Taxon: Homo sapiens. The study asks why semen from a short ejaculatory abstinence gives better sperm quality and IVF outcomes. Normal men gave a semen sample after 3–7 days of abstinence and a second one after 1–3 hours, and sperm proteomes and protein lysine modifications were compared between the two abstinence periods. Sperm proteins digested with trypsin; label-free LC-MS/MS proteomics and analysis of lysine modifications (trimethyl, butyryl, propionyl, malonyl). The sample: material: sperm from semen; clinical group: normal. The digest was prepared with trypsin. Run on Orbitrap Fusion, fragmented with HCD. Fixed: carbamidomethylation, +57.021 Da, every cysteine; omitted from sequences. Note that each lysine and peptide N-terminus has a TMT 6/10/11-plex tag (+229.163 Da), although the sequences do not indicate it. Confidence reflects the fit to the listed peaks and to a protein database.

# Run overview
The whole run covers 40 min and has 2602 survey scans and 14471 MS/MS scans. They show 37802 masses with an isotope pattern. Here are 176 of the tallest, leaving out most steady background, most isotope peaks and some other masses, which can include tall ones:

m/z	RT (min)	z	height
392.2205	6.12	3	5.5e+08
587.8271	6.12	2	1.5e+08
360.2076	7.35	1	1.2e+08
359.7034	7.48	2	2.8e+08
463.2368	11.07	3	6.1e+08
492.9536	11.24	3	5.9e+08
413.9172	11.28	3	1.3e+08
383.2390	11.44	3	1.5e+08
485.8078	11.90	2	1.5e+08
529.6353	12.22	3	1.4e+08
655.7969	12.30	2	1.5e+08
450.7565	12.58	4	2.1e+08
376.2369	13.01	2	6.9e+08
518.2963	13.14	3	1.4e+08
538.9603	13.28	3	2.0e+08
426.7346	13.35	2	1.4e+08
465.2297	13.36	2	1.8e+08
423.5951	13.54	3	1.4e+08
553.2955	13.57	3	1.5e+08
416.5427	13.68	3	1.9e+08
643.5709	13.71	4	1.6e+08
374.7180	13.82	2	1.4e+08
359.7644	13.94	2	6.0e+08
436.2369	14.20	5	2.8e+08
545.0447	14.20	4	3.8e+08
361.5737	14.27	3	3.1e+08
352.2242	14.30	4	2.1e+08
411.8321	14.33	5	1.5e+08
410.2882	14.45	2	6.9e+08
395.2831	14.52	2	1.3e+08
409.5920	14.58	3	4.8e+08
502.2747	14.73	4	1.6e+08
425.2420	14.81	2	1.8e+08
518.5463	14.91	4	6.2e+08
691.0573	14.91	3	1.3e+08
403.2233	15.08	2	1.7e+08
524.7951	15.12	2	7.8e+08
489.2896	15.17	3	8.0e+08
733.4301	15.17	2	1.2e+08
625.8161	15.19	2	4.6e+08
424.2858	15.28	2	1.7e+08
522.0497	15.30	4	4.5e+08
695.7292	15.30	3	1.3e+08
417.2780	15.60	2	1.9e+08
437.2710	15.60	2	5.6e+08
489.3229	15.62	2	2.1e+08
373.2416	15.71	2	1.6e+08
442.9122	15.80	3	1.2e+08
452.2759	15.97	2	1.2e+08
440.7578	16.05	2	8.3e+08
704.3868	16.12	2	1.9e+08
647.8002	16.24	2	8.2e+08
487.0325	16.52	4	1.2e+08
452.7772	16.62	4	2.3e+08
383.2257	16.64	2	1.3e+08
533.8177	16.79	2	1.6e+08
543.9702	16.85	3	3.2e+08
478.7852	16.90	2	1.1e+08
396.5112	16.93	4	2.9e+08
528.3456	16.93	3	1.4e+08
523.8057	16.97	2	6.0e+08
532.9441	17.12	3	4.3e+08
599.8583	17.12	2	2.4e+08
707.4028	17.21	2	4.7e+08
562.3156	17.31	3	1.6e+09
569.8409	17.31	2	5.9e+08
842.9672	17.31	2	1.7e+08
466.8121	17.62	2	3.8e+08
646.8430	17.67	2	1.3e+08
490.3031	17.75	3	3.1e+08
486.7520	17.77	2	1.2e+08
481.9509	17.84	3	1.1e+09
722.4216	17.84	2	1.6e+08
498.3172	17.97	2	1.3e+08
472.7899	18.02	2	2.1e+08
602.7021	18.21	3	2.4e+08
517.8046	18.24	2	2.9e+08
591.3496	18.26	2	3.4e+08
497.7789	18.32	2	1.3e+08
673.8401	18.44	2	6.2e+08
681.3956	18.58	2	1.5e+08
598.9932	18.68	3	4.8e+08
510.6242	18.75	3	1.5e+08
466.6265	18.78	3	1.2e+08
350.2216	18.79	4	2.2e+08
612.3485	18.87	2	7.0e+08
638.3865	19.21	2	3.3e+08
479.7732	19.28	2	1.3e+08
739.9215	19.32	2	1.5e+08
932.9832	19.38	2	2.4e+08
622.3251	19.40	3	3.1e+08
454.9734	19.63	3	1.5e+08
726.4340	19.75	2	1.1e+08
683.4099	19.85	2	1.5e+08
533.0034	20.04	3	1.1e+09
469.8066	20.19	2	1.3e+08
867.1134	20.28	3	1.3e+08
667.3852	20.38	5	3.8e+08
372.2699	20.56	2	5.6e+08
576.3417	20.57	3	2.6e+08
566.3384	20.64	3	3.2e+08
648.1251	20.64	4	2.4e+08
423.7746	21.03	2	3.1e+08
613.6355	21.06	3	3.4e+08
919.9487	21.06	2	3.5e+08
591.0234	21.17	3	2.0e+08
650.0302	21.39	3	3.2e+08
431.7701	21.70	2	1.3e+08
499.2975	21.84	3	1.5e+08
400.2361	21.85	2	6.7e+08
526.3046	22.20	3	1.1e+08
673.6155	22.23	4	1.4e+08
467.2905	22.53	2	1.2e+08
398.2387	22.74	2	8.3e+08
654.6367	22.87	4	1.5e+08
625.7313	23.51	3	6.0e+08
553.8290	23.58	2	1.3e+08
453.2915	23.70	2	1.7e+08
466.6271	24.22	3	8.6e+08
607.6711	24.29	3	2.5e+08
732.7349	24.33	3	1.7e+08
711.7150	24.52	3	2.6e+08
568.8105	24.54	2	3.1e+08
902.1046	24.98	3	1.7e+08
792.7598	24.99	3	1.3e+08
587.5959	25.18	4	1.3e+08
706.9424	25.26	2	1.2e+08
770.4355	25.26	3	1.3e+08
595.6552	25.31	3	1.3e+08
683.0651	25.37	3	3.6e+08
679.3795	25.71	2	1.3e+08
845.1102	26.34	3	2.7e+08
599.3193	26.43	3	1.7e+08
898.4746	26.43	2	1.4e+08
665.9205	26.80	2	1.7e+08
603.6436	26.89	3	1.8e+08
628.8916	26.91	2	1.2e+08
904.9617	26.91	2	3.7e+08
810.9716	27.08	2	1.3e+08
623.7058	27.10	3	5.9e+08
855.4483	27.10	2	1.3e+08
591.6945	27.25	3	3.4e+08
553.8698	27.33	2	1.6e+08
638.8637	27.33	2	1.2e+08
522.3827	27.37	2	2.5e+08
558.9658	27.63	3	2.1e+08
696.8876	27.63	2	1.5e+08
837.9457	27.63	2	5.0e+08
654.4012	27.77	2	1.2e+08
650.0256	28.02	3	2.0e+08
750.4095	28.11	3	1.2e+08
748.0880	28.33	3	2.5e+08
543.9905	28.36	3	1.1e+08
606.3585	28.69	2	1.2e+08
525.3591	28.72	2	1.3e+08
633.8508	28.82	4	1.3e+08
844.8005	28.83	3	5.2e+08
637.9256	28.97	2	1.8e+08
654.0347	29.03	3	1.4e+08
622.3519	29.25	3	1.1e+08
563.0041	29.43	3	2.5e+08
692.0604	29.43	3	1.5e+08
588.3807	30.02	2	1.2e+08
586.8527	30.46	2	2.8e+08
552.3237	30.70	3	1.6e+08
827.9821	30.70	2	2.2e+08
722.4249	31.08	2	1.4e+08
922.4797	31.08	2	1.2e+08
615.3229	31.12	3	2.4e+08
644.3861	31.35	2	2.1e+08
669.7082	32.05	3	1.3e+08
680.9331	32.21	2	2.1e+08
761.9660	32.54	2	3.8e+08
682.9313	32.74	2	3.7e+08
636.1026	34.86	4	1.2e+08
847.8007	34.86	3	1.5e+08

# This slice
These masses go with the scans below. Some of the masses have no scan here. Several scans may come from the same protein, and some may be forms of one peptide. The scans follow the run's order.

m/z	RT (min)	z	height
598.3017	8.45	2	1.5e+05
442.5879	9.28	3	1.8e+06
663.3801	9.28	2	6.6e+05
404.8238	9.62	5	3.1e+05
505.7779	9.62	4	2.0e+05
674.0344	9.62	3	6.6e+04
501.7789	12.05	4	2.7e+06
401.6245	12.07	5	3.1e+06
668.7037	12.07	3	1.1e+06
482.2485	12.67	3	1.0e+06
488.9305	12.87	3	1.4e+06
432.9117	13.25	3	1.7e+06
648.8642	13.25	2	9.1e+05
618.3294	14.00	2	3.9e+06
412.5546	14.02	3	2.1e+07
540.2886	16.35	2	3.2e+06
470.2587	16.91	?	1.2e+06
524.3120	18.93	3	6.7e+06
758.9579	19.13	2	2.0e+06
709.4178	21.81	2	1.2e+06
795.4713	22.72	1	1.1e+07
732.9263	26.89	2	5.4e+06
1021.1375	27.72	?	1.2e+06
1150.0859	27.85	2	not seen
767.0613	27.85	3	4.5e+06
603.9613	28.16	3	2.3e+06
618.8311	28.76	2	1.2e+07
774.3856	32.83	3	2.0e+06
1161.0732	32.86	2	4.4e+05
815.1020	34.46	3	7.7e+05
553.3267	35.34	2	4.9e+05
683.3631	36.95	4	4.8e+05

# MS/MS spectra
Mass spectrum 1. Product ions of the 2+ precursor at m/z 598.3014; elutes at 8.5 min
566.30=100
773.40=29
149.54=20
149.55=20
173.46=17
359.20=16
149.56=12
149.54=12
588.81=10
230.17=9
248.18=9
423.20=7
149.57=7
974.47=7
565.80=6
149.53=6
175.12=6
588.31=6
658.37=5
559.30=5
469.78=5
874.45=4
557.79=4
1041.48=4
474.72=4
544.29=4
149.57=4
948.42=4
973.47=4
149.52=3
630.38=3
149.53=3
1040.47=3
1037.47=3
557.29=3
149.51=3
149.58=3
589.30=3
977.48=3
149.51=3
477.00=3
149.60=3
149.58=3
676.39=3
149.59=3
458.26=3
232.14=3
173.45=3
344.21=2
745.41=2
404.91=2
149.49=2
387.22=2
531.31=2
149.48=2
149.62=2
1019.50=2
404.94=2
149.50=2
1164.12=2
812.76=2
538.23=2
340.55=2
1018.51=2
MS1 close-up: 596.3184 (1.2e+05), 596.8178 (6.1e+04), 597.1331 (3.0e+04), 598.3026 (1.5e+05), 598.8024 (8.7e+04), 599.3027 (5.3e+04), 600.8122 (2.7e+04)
Possible peptides:
1. NNTVN[+0.9840]TM[+15.9949]R (near certain, 99%)
Identified fragments:
566.30 prec-CH4SO++
773.40 b5
359.20 y3-CH4SO
230.17 intact tag
423.20 y3
175.12 y1
658.37 b4
559.30 b3
874.45 b6
630.38 a4
589.30 prec-H2O++
458.26 b2
344.21 b1
745.41 a5
531.31 a3
538.23 y4

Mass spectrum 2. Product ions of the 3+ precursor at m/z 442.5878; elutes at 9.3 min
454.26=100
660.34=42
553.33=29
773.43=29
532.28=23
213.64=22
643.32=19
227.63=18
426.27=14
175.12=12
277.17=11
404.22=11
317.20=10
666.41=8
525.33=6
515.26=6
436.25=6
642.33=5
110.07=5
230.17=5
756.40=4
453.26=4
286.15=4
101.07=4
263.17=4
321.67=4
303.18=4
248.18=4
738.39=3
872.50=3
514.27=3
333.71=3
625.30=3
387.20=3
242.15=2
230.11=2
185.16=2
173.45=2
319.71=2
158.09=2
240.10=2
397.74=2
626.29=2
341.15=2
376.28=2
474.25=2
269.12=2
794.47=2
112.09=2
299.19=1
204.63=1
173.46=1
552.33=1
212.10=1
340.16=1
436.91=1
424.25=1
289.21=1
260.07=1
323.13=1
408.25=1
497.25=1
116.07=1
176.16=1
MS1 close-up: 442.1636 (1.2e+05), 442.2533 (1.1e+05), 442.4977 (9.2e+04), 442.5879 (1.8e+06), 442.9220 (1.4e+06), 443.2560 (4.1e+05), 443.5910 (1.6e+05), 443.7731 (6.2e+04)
Possible peptides:
1. SHVLQQTQR (near certain, 99%)
Identified fragments:
454.26 b2
660.34 y5
553.33 b3
773.43 y6
532.28 y4
643.32 y5-NH3
227.63 b2++
426.27 a2
175.12 y1
277.17 b3++
404.22 y3
317.20 b1
666.41 b4
525.33 a3
515.26 y4-NH3
436.25 b2-H2O
642.33 y5-H2O
110.07 imm(H)
230.17 intact tag
756.40 y6-NH3
453.26 b6-NH3++
286.15 y2-NH3
101.07 imm(Q)
321.67 y5-H2O++
303.18 y2
872.50 y7
514.27 y4-H2O
333.71 b4++
387.20 y3-NH3
242.15 int. LQ
230.11 int. QT
158.09 y1-NH3
397.74 b5++
794.47 b5
112.09 imm(R-NH3)
212.10 int. QT-H2O
436.91 prec-NH3+++
289.21 a1

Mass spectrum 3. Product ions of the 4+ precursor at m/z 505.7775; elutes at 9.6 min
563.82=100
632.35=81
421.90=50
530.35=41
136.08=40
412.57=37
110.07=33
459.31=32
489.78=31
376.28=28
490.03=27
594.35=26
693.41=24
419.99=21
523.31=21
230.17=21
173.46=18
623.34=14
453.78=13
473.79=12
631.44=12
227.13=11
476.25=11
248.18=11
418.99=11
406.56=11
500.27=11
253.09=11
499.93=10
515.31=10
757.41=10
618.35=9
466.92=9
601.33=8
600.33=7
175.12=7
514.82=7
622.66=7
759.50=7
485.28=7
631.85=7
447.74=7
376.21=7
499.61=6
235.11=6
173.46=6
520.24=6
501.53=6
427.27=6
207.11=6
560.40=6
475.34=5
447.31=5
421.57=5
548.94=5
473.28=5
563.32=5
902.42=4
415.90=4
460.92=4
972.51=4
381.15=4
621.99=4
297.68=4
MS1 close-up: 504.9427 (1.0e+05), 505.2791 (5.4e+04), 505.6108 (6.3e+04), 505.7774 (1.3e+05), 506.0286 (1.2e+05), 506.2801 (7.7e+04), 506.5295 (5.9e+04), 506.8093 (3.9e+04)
Possible peptides:
1. HKETGN[+0.9840]HYAM[+15.9949]K (very likely, 95%)
Identified fragments:
563.82 b6++
632.35 b7++
421.90 b7+++
530.35 y3-CH4SO
136.08 imm(Y)
110.07 imm(H)
459.31 y2-CH4SO
489.78 prec-CH4SO++++
376.28 y1
490.03 prec-CH4SO++++ isotope
594.35 y3
693.41 y4-CH4SO
523.31 y2
230.17 intact tag
623.34 b7-H2O++
476.25 b8+++
500.27 b9+++ isotope
253.09 int. N[+0.9840]H
499.93 b9+++
757.41 y4
447.74 y5++
376.21 b6+++
235.11 int. YA
427.27 b3++
207.11 int. YA-CO
548.94 b10+++
297.68 y3++

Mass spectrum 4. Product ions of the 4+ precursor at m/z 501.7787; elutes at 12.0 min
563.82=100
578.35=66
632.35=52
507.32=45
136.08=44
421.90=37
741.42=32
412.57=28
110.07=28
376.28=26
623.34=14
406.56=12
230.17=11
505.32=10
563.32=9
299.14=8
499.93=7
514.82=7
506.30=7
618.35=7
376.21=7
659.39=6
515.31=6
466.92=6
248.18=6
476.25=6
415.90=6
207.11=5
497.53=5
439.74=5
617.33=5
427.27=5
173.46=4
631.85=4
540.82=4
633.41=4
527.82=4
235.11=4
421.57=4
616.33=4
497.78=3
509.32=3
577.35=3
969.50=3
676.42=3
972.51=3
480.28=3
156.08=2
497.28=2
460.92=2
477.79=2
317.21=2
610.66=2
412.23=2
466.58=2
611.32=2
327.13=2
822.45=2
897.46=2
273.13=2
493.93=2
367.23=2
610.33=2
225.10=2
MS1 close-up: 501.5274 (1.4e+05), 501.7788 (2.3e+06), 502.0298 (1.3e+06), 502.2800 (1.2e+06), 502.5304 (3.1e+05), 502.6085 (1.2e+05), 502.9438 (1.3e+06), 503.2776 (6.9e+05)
Relative to scan 3, this peptide measures about 16.00 Da lighter. Recurring here: that scan's b3++, b6++, b6+++, b7++, b7+++, b8+++, b9+++ and y1. Shifted by that mass, divided by the ion's charge: that scan's y2 to 507.32, y3 to 578.35, y4 to 741.42, y5++ to 439.74.
Possible peptides:
1. HKETGN[+0.9840]HYAMK (near certain, 99%)
Identified fragments:
563.82 b6++
578.35 y3
632.35 b7++
507.32 y2
136.08 imm(Y)
421.90 b7+++
741.42 y4
110.07 imm(H)
376.28 y1
623.34 b7-H2O++
230.17 intact tag
499.93 b9+++
506.30 b5++
376.21 b6+++
476.25 b8+++
207.11 int. YA-CO
497.53 prec-H2O++++ isotope
439.74 y5++
427.27 b3++
235.11 int. YA
497.78 prec-H2O++++ 2nd isotope
497.28 prec-H2O++++
477.79 b4++
367.23 b1

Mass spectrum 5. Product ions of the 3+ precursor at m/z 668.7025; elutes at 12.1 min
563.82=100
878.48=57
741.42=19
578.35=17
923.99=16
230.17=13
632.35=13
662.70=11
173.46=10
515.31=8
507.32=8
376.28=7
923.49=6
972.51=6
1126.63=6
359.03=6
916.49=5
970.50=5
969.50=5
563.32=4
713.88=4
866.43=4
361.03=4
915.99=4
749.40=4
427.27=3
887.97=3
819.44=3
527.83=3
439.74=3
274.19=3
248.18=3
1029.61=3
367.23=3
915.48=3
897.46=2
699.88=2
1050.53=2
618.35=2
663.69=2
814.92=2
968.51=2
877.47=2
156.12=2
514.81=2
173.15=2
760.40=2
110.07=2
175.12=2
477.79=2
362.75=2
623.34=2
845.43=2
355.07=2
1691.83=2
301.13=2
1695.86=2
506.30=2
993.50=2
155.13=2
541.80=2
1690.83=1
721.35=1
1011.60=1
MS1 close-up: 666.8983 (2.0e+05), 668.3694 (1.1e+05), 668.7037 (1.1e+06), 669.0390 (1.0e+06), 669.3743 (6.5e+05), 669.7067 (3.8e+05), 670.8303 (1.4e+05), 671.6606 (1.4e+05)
The same neutral mass as scan 4, at another charge and at about the same time. The peaks in common include that scan's b5++, b6++, b7++, y1, y2, y3, y4 and y5++.
Possible peptides:
1. HKETGN[+0.9840]HYAMK (near certain, 99%)
Identified fragments:
563.82 b6++
878.48 y5
741.42 y4
578.35 y3
230.17 intact tag
632.35 b7++
662.70 prec-H2O+++
507.32 y2
376.28 y1
1126.63 b6
713.88 b8++
749.40 b9++
427.27 b3++
819.44 y10++
439.74 y5++
367.23 b1
1050.53 y7
814.92 b10++
110.07 imm(H)
477.79 b4++
362.75 b2++
623.34 b7-H2O++
301.13 int. HY
506.30 b5++
993.50 y6
1011.60 b5

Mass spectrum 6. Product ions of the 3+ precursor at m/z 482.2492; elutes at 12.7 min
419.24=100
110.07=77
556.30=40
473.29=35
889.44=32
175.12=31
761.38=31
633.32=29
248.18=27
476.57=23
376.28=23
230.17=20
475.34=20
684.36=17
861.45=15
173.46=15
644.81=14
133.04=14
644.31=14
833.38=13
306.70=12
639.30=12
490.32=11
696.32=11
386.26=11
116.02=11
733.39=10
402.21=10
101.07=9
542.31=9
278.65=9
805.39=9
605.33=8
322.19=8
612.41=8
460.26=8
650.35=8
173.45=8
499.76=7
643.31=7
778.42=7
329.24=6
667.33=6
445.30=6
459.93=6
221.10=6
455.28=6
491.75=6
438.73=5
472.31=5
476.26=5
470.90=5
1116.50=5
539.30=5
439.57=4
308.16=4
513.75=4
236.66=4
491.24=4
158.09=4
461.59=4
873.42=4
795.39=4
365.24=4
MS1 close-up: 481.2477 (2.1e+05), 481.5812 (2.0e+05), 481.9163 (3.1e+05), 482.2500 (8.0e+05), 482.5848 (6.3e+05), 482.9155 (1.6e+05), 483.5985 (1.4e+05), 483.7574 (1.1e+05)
Possible peptides:
1. VGSCQQHPFR (near certain, 99%)
Identified fragments:
419.24 y3
110.07 imm(H)
556.30 y4
473.29 b3
889.44 b6
175.12 y1
761.38 b5
633.32 b4
476.57 prec-NH3+++
230.17 intact tag
684.36 y5
861.45 a6
133.04 imm(C(cam))
386.26 b2
733.39 a5
402.21 y3-NH3
101.07 imm(Q)
278.65 y4++
605.33 a4
322.19 y2
329.24 b1
667.33 y5-NH3
445.30 a3
455.28 b3-H2O
1116.50 y9
513.75 b7++
158.09 y1-NH3
795.39 y6-NH3

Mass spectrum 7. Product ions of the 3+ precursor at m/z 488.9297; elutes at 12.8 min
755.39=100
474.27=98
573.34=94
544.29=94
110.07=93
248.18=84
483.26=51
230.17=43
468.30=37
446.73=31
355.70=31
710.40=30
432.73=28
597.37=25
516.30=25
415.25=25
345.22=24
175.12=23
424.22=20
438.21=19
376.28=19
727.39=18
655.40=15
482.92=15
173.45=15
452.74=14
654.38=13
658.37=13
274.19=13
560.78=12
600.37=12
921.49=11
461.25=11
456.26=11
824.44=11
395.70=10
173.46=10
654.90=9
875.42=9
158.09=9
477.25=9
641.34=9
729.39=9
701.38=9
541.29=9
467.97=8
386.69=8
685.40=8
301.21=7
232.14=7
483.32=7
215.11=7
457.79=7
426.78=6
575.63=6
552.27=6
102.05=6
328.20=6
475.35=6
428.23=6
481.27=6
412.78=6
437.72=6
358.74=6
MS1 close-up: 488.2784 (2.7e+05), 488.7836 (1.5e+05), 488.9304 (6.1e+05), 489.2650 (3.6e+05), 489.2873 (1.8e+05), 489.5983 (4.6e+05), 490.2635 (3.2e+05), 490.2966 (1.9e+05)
Possible peptides:
1. ANEPNHVELGR (near certain, 99%)
Identified fragments:
755.39 b5
474.27 y4
573.34 y5
544.29 b3
110.07 imm(H)
483.26 prec-NH3+++
230.17 intact tag
446.73 b6++
355.70 y6++
710.40 y6
516.30 a3
415.25 b2
345.22 y3
175.12 y1
438.21 b6-NH3++
727.39 a5
482.92 prec-H2O+++
452.74 y8-NH3++
560.78 b8++
921.49 y8
461.25 y8++
456.26 y4-H2O
824.44 y7
875.42 b6-NH3
158.09 y1-NH3
641.34 b4
301.21 b1
232.14 y2
215.11 y2-NH3
552.27 b8-NH3++
102.05 imm(E)
328.20 y3-NH3
437.72 b6-H2O++

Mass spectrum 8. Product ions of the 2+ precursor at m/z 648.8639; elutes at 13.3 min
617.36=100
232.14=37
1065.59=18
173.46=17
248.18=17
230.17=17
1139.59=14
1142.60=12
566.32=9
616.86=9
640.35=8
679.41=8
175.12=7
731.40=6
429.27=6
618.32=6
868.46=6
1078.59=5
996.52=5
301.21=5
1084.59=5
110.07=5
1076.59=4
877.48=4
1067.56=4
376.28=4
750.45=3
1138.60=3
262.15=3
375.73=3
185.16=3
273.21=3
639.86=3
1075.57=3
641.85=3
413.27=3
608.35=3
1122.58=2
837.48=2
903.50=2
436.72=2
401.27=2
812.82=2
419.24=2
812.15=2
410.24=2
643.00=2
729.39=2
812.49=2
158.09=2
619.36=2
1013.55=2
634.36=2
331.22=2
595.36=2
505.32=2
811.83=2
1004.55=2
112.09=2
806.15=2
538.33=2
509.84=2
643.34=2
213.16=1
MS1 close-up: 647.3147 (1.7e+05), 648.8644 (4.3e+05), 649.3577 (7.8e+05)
Possible peptides:
1. AQHIASIDGR (near certain, 99%)
Identified fragments:
232.14 y2
1065.59 b8
230.17 intact tag
566.32 b3
640.35 prec-NH3++
679.41 b4
175.12 y1
731.40 y7
429.27 b2
618.32 y6
868.46 y8
996.52 y9
301.21 b1
110.07 imm(H)
750.45 b5
375.73 b5++
273.21 a1
639.86 prec-H2O++
837.48 b6
401.27 a2
419.24 b6++
410.24 b6-H2O++
158.09 y1-NH3
112.09 imm(R-NH3)
538.33 a3

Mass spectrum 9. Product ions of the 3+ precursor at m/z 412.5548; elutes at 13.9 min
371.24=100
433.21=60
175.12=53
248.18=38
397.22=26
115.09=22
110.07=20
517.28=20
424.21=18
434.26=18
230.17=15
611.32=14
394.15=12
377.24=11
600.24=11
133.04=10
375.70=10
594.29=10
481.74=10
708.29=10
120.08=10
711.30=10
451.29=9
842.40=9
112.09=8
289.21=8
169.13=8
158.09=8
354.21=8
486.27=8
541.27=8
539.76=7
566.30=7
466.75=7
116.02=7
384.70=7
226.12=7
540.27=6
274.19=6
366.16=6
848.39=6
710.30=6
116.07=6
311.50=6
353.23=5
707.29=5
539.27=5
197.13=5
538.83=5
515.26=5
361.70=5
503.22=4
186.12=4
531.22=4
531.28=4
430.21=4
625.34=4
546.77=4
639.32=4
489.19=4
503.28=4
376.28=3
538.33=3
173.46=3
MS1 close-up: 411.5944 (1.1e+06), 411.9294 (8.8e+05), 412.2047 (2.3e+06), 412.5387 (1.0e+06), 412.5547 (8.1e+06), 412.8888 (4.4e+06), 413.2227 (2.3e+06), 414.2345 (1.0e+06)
Possible peptides:
1. FGCRDPVR (near certain, 99%)
Identified fragments:
371.24 y3
433.21 b5++
175.12 y1
424.21 b5-H2O++
434.26 b2
230.17 intact tag
377.24 b1
133.04 imm(C(cam))
375.70 b4++
594.29 b3
481.74 b6++
120.08 imm(F)
842.40 y7-NH3
112.09 imm(R-NH3)
169.13 int. PV-CO
158.09 y1-NH3
354.21 y3-NH3
486.27 y4
566.30 a3
274.19 y2
848.39 b5-NH3
353.23 y3-H2O
197.13 int. PV
186.12 y3++
531.28 b7++
430.21 y7++
625.34 y5-NH3
489.19 int. GCRD

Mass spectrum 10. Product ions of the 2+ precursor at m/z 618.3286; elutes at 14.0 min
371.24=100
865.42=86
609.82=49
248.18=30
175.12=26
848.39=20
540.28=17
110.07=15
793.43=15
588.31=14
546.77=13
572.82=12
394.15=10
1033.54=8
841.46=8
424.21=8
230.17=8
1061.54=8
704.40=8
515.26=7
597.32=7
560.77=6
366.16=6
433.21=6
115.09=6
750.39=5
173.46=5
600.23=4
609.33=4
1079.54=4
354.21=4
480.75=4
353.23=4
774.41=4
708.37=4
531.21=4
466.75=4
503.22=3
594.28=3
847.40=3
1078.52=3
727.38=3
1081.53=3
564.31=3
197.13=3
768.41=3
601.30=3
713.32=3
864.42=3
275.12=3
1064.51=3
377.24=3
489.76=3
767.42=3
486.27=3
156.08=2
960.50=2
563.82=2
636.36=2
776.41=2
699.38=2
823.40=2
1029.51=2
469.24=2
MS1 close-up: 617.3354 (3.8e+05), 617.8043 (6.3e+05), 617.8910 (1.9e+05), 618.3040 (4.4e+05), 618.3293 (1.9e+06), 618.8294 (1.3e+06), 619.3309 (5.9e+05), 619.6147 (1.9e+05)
The same neutral mass as scan 9, at another charge and at about the same time. Recurring here: scan 9's b1, b3, b5++, y1, y3 and y4.
Possible peptides:
1. FGCRDPVR (near certain, 99%)
Identified fragments:
371.24 y3
865.42 b5
609.82 prec-NH3++
175.12 y1
848.39 b5-NH3
1033.54 a7
424.21 b5-H2O++
230.17 intact tag
1061.54 b7
433.21 b5++
750.39 b4
609.33 prec-H2O++
354.21 y3-NH3
353.23 y3-H2O
594.28 b3
847.40 b5-H2O
197.13 int. PV
377.24 b1
486.27 y4
469.24 y4-NH3

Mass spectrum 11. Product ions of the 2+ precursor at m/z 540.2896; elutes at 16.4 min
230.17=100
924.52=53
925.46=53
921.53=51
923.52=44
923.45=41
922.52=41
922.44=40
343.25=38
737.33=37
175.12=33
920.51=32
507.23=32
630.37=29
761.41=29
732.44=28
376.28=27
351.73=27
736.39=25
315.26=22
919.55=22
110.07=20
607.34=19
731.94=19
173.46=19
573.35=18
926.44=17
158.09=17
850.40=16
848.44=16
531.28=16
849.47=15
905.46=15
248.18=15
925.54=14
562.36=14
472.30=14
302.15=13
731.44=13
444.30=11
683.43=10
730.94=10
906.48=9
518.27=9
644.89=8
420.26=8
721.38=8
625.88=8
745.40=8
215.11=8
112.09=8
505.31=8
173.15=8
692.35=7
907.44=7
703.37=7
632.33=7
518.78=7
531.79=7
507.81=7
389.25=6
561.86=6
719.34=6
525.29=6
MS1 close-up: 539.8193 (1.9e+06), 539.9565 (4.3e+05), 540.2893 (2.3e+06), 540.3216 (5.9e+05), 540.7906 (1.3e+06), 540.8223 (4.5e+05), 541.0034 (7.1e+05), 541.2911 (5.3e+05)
Possible peptides:
1. LTEGMSGR (near certain, 99%)
Identified fragments:
230.17 intact tag
343.25 b1
737.33 y7
175.12 y1
507.23 y5
630.37 b4
761.41 b5
315.26 a1
573.35 b3
158.09 y1-NH3
848.44 b6
531.28 prec-H2O++
905.46 b7
302.15 y3-NH3
444.30 b2
215.11 y2-NH3
112.09 imm(R-NH3)

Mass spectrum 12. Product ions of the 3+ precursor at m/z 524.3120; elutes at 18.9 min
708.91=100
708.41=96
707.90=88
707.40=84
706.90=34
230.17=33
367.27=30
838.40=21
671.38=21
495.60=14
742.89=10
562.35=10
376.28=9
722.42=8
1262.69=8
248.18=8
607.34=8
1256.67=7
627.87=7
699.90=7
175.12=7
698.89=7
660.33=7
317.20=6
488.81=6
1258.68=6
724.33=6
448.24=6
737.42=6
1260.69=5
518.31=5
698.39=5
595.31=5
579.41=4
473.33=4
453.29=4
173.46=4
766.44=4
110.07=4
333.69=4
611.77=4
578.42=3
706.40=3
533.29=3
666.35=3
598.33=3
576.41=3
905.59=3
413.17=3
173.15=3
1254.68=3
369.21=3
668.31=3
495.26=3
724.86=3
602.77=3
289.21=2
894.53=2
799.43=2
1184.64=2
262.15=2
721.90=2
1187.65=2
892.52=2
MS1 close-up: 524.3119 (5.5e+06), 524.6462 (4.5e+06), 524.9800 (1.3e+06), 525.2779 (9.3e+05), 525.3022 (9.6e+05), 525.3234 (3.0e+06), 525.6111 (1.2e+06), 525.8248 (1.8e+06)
Possible peptides:
1. SMFAGDKK (near certain, 99%)
Identified fragments:
230.17 intact tag
367.27 y2++
838.40 b6
562.35 y6++
376.28 y1
627.87 y7++
317.20 b1
488.81 y5++
448.24 b2
518.31 prec-H2O+++
595.31 b3
453.29 y4++
666.35 b4
598.33 b7++
905.59 y4
289.21 a1

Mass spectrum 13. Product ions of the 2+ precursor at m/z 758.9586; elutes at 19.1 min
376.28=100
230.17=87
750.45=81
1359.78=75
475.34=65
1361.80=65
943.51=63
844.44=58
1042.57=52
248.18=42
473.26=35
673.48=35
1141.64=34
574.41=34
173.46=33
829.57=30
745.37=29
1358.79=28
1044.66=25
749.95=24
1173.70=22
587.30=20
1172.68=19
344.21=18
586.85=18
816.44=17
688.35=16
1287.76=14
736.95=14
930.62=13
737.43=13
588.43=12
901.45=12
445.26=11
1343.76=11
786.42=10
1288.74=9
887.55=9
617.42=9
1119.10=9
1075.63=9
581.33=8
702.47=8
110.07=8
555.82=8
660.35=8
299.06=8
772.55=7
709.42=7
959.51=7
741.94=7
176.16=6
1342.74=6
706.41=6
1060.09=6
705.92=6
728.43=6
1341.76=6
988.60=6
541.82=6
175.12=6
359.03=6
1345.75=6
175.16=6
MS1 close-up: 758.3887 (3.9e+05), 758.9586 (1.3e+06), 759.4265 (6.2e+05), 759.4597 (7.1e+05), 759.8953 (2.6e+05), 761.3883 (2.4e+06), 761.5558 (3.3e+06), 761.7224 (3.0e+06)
Possible peptides:
1. NENTGVVVVK (near certain, 99%)
Identified fragments:
376.28 y1
230.17 intact tag
750.45 prec-NH3++
475.34 y2
943.51 b7
844.44 b6
1042.57 b8
473.26 b2
673.48 y4
1141.64 b9
574.41 y3
829.57 y6
745.37 b5
1044.66 y8
749.95 prec-H2O++
1173.70 y9
587.30 b3
344.21 b1
816.44 a6
688.35 b4
930.62 y7
445.26 a2
660.35 a4
772.55 y5

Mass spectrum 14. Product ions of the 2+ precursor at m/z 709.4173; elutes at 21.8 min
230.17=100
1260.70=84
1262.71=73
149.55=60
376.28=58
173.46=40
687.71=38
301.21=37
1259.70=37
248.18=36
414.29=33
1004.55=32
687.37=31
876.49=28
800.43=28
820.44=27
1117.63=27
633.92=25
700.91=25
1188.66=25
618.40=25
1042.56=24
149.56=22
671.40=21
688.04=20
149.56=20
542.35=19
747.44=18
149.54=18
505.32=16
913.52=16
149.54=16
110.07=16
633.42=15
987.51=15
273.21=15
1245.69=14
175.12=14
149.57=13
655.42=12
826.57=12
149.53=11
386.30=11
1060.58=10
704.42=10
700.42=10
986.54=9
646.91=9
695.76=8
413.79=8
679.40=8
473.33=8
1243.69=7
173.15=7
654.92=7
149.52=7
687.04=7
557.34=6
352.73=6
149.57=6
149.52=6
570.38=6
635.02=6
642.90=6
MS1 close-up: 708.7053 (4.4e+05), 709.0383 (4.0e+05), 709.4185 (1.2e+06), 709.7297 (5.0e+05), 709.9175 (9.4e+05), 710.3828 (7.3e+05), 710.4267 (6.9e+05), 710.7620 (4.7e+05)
Possible peptides:
1. ALQEIEEK (toss-up, 55%)
2. ALQEEIEK (toss-up, 40%)
Identified fragments (best match):
230.17 intact tag
376.28 y1
301.21 b1
414.29 b2
1004.55 y6
876.49 y5
1117.63 y7
700.91 prec-NH3++
1042.56 b7
671.40 b4
542.35 b3
747.44 y4
505.32 y2
913.52 b6
987.51 y6-NH3
273.21 a1
386.30 a2
700.42 prec-H2O++
986.54 y6-H2O

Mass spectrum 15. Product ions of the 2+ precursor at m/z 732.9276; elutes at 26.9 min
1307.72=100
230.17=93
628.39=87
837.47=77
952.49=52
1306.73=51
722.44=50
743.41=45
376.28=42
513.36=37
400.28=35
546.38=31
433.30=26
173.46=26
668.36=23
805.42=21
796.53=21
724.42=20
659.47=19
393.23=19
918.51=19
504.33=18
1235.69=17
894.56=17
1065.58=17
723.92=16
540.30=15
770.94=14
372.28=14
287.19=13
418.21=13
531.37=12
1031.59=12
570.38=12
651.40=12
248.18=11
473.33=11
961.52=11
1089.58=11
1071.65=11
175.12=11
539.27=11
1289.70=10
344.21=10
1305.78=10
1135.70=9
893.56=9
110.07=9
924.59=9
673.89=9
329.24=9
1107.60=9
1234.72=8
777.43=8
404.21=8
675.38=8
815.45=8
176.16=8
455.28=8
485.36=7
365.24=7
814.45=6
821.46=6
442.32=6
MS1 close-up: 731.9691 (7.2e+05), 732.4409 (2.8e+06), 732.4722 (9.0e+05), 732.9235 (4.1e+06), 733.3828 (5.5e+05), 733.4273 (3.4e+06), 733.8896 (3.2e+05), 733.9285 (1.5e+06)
Possible peptides:
1. GLLN[+0.9840]DAFQK (near certain, 99%)
Identified fragments:
230.17 intact tag
628.39 b4
837.47 y5
952.49 y6
722.44 y4
743.41 b5
376.28 y1
513.36 b3
400.28 b2
724.42 prec-NH3++
504.33 y2
1065.58 y7
723.92 prec-H2O++
372.28 a2
287.19 b1
651.40 y3
961.52 b7
1089.58 b8
485.36 a3
814.45 b6

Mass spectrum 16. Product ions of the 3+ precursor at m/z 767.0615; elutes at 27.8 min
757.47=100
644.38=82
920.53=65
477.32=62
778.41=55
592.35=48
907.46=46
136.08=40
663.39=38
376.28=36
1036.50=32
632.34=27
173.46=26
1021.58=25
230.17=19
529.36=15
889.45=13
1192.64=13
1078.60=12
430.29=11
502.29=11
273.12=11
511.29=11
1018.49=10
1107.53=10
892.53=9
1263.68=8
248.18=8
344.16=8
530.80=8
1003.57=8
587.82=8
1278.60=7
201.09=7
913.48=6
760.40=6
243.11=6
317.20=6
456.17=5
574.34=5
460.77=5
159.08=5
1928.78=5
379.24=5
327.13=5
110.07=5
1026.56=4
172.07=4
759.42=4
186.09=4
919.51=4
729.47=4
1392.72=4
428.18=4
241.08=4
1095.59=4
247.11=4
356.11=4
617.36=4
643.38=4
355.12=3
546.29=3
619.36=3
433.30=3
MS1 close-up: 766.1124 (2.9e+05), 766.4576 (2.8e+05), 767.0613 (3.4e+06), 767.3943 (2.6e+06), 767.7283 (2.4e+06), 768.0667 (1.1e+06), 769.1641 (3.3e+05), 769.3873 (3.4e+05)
Possible peptides:
1. SIVDLYTGNAEEDADTK (near certain, 99%)
Identified fragments:
757.47 b5
644.38 b4
920.53 b6
477.32 y2
778.41 y5
592.35 y3
907.46 y6
136.08 imm(Y)
663.39 y4
376.28 y1
1036.50 y7
1021.58 b7
230.17 intact tag
529.36 b3
889.45 y6-H2O
1192.64 b9
1078.60 b8
430.29 b2
273.12 int. TGN
1018.49 y7-H2O
1107.53 y8
892.53 a6
1263.68 b10
344.16 int. TGNA
1003.57 b7-H2O
1278.60 y10
201.09 int. AE
760.40 y5-H2O
243.11 int. GNA
317.20 b1
574.34 y3-H2O
159.08 int. TG
172.07 int. GN
186.09 int. NA
729.47 a5
1392.72 b11

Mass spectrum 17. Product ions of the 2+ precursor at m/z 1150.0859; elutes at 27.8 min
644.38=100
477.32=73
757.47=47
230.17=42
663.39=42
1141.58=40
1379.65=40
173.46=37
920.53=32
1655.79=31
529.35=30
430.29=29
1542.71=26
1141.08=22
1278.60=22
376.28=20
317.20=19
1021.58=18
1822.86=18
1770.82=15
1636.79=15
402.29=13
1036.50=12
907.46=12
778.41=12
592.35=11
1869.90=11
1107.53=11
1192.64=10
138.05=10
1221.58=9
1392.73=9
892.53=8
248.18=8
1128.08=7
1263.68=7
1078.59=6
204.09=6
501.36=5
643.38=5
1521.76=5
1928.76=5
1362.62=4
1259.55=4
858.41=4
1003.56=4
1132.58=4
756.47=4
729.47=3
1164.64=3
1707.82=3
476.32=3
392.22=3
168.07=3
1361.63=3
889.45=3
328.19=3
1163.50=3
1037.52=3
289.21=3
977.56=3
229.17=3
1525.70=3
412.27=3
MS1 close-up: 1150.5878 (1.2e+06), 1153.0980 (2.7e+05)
Same neutral mass as scan 16, in a different charge state and at about the same time. Shared peaks include scan 16's y2, y3, y4, y5, y6, y7, y8 and y10.
Possible peptides:
1. SIVDLYTGNAEEDADTK (near certain, 99%)
Identified fragments:
644.38 b4
477.32 y2
757.47 b5
230.17 intact tag
663.39 y4
1141.58 prec-NH3++
1379.65 y11
920.53 b6
1655.79 y13
529.35 b3
430.29 b2
1542.71 y12
1141.08 prec-H2O++
1278.60 y10
376.28 y1
317.20 b1
1021.58 b7
1822.86 b15
1770.82 y14
1636.79 b13
402.29 a2
1036.50 y7
907.46 y6
778.41 y5
592.35 y3
1869.90 y15
1107.53 y8
1192.64 b9
1221.58 y9
1392.73 b11
892.53 a6
1263.68 b10
1078.59 b8
501.36 a3
1521.76 b12
1362.62 y11-NH3
1003.56 b7-H2O
729.47 a5
1707.82 b14
1361.63 y11-H2O
889.45 y6-H2O
328.19 int. IVD
289.21 a1
412.27 b2-H2O

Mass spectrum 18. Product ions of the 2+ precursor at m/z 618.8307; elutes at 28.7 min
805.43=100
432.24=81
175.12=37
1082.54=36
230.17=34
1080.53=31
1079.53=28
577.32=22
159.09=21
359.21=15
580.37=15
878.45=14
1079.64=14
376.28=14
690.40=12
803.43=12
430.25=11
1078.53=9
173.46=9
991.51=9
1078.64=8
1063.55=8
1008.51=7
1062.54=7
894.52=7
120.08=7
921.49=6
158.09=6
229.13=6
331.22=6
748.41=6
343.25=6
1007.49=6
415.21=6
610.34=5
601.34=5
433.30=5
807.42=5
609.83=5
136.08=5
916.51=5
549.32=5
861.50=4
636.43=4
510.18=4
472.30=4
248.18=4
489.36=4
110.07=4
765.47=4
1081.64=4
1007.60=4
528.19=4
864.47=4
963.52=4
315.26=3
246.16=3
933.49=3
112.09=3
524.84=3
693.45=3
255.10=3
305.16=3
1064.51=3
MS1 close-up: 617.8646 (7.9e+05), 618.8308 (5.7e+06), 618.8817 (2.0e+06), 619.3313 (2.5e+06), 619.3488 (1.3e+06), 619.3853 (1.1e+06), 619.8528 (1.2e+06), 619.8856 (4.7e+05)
Possible peptides:
1. EAFIDWAR (near certain, 99%)
Identified fragments:
805.43 b5
432.24 y3
175.12 y1
230.17 intact tag
577.32 b3
159.09 imm(W)
359.21 b1
878.45 y7
690.40 b4
430.25 b2
991.51 b6
1063.55 b7 isotope
1062.54 b7
120.08 imm(F)
158.09 y1-NH3
229.13 y2-NH3
331.22 a1
415.21 y3-NH3
610.34 prec-H2O++ isotope
807.42 y6
609.83 prec-H2O++
549.32 a3
963.52 a6
246.16 y2
112.09 imm(R-NH3)

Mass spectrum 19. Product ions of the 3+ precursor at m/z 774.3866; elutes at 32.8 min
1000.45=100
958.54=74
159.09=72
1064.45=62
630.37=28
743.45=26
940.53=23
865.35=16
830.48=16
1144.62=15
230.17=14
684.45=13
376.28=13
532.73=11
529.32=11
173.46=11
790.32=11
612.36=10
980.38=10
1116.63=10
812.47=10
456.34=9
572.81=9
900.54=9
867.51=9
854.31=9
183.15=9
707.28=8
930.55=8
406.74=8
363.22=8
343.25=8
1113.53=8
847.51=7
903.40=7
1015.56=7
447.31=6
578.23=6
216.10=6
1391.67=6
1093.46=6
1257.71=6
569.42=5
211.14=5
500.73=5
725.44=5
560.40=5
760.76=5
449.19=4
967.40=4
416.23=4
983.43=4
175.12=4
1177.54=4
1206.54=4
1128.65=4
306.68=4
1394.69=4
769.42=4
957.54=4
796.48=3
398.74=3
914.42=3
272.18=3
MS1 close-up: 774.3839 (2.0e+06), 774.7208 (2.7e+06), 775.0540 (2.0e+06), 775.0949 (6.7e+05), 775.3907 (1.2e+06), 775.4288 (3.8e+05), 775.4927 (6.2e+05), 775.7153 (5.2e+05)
Possible peptides:
1. GEITLSQWIPLM[+15.9949]EENCR (near certain, 99%)
Identified fragments:
1000.45 y8-CH4SO
958.54 b7
159.09 imm(W)
1064.45 y8
630.37 b4
743.45 b5
940.53 b7-H2O
830.48 b6
1144.62 b8
230.17 intact tag
532.73 y8++
529.32 b3
790.32 y6-CH4SO
612.36 b4-H2O
1116.63 a8
812.47 b6-H2O
854.31 y6
183.15 int. IP-CO
707.28 y5
930.55 a7
1113.53 y9-CH4SO
903.40 y7-CH4SO
578.23 y4
216.10 int. SQ
1257.71 b9
211.14 int. IP
500.73 y8-CH4SO++
725.44 b5-H2O
449.19 y3
967.40 y7
416.23 b2
175.12 y1
1177.54 y9

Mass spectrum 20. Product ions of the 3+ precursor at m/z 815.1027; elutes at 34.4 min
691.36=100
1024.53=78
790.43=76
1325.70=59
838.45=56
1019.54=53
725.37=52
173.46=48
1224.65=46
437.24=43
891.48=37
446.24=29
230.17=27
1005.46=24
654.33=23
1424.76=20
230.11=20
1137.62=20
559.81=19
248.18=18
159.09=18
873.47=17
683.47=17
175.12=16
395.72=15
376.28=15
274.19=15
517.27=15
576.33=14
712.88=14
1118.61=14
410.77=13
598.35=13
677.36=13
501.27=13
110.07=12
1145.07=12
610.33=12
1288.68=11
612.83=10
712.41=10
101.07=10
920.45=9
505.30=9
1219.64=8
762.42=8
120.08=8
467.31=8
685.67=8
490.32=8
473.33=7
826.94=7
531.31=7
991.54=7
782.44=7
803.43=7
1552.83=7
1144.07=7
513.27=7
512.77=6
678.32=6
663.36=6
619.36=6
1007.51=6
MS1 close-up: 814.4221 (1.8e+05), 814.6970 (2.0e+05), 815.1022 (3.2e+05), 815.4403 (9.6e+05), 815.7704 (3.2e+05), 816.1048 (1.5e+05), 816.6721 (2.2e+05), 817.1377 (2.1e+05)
Possible peptides:
1. GAFADVTQVTSLWLAHNEVR (near certain, 99%)
Identified fragments:
691.36 b5
1024.53 y8
790.43 b6
1325.70 y11
838.45 y7
1019.54 b8
725.37 y6
1224.65 y10
891.48 b7
230.17 intact tag
654.33 y5
1424.76 y12
230.11 int. TQ
1137.62 y9
159.09 imm(W)
873.47 b7-H2O
175.12 y1
274.19 y2
517.27 y4
576.33 b4
712.88 y12++
1118.61 b9
110.07 imm(H)
1288.68 b11-H2O
612.83 y10++
101.07 imm(Q)
505.30 b3
120.08 imm(F)
991.54 a8
1552.83 y13
513.27 y8++ isotope
512.77 y8++
1007.51 y8-NH3

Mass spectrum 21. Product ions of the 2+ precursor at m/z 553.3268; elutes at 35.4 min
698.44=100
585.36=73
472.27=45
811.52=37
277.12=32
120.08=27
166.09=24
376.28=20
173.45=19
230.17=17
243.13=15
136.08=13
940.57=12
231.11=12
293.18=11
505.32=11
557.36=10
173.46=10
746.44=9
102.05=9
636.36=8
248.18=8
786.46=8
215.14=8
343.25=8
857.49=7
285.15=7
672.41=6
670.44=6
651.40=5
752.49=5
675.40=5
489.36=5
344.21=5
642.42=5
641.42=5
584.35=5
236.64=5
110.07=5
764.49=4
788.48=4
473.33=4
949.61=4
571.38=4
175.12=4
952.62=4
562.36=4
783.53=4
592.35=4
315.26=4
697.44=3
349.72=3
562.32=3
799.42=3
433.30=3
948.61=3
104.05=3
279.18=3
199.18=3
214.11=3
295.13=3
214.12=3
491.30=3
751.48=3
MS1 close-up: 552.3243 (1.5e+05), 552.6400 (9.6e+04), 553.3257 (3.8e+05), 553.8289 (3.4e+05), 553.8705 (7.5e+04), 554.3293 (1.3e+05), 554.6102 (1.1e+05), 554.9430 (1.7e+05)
Possible peptides: none found

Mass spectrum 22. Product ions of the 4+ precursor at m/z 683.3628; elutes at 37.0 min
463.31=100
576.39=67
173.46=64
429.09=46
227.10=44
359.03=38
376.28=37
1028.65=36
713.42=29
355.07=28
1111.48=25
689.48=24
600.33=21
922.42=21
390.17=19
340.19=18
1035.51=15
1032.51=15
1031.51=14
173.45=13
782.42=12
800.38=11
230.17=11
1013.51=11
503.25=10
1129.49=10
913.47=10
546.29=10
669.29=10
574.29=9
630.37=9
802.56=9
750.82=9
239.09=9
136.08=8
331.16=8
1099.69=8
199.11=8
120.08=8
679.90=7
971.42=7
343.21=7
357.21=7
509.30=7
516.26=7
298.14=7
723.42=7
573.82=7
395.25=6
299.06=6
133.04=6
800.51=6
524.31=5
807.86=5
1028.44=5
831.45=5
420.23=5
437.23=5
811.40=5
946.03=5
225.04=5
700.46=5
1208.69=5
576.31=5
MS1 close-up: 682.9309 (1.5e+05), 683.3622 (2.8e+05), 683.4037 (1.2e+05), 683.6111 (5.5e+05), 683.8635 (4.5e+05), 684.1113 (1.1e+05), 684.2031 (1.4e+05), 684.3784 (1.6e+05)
Possible peptides:
1. TWT[+79.9663]LCGTPEYLAPEIILSK (likely, 70%)
2. T[+79.9663]WTLCGTPEYLAPEIILSK (long shot, 25%)
Identified fragments (best match):
463.31 y2
576.39 y3
227.10 int. PE
376.28 y1
1028.65 y7
713.42 b4-H3PO4
1111.48 b7-H2O
689.48 y4
600.33 b3-H3PO4
390.17 int. PEY
340.19 int. PEI
1032.51 b7-H3PO4 isotope
1031.51 b7-H3PO4
230.17 intact tag
503.25 int. PEYL
1129.49 b7
574.29 int. PEYLA
802.56 y5
136.08 imm(Y)
1099.69 y8
199.11 int. TP
971.42 b5
298.14 int. APE
133.04 imm(C(cam))
1028.44 b6
811.40 b4

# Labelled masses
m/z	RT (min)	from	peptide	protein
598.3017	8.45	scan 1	NNTVN[+0.9840]TM[+15.9949]R	PYGB (or a close relative)
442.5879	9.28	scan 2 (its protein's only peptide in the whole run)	SHVLQQTQR	TSC1 (rests on one peptide)
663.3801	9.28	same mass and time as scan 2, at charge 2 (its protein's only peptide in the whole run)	SHVLQQTQR	TSC1 (rests on one peptide)
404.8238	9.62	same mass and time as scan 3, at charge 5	HKETGN[+0.9840]HYAM[+15.9949]K	PRKACA
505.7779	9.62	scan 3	HKETGN[+0.9840]HYAM[+15.9949]K	PRKACA
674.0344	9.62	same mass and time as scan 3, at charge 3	HKETGN[+0.9840]HYAM[+15.9949]K	PRKACA
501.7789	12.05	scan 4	HKETGN[+0.9840]HYAMK	PRKACA
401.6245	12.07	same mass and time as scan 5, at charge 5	HKETGN[+0.9840]HYAMK	PRKACA
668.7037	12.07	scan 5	HKETGN[+0.9840]HYAMK	PRKACA
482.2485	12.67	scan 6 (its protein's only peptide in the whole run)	VGSCQQHPFR	TSNAXIP1 (rests on one peptide)
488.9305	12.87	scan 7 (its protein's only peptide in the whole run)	ANEPNHVELGR	VPS18 (rests on one peptide)
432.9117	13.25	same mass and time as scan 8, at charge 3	AQHIASIDGR	MTCH2
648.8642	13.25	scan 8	AQHIASIDGR	MTCH2
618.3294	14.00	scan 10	FGCRDPVR	PYGB (or a close relative)
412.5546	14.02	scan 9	FGCRDPVR	PYGB (or a close relative)
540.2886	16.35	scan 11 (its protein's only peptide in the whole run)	LTEGMSGR	ATAD3A (or a close relative) (rests on one peptide)
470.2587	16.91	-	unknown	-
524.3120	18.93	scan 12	SMFAGDKK	ERO1B
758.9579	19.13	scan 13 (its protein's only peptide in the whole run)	NENTGVVVVK	PFN4 (rests on one peptide)
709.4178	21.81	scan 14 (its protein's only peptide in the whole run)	ALQEIEEK (uncertain)	CPLANE1, if the peptide is right (rests on one peptide)
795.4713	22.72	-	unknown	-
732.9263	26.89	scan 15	GLLN[+0.9840]DAFQK	EPHX2
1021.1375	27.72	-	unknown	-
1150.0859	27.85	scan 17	SIVDLYTGNAEEDADTK	ERO1B
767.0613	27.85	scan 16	SIVDLYTGNAEEDADTK	ERO1B
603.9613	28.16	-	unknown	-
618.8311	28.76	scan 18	EAFIDWAR	ERO1B
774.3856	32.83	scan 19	GEITLSQWIPLM[+15.9949]EENCR	EPHX2
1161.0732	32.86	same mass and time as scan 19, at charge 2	GEITLSQWIPLM[+15.9949]EENCR	EPHX2
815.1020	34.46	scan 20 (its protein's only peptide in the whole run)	GAFADVTQVTSLWLAHNEVR	ISLR2 (rests on one peptide)
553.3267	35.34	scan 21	unknown	-
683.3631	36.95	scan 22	TWT[+79.9663]LCGTPEYLAPEIILSK (site uncertain)	PRKACA (or a close relative)

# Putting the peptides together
- Scans 1, 9 and 10: 2 peptides of Glycogen phosphorylase, brain form (PYGB, P11216). These scans cover residues 236-243 and 317-324 of its 843 residues. Each could also come from a close relative.
- Scans 3, 4, 5 and 22: 2 peptides of cAMP-dependent protein kinase catalytic subunit alpha (PRKACA, P17612). These scans cover residues 63-73 and 196-214 of its 351 residues. 1 of the peptides could also come from a close relative.
- Scans 12, 16, 17 and 18: 3 peptides of ERO1-like protein beta (ERO1B, Q86YB8). These scans cover residues 149-156, 324-340 and 361-368 of its 467 residues.
- Scans 15 and 19: 2 peptides of Bifunctional epoxide hydrolase 2 (EPHX2, P34913). These scans cover residues 35-43 and 56-72 of its 555 residues.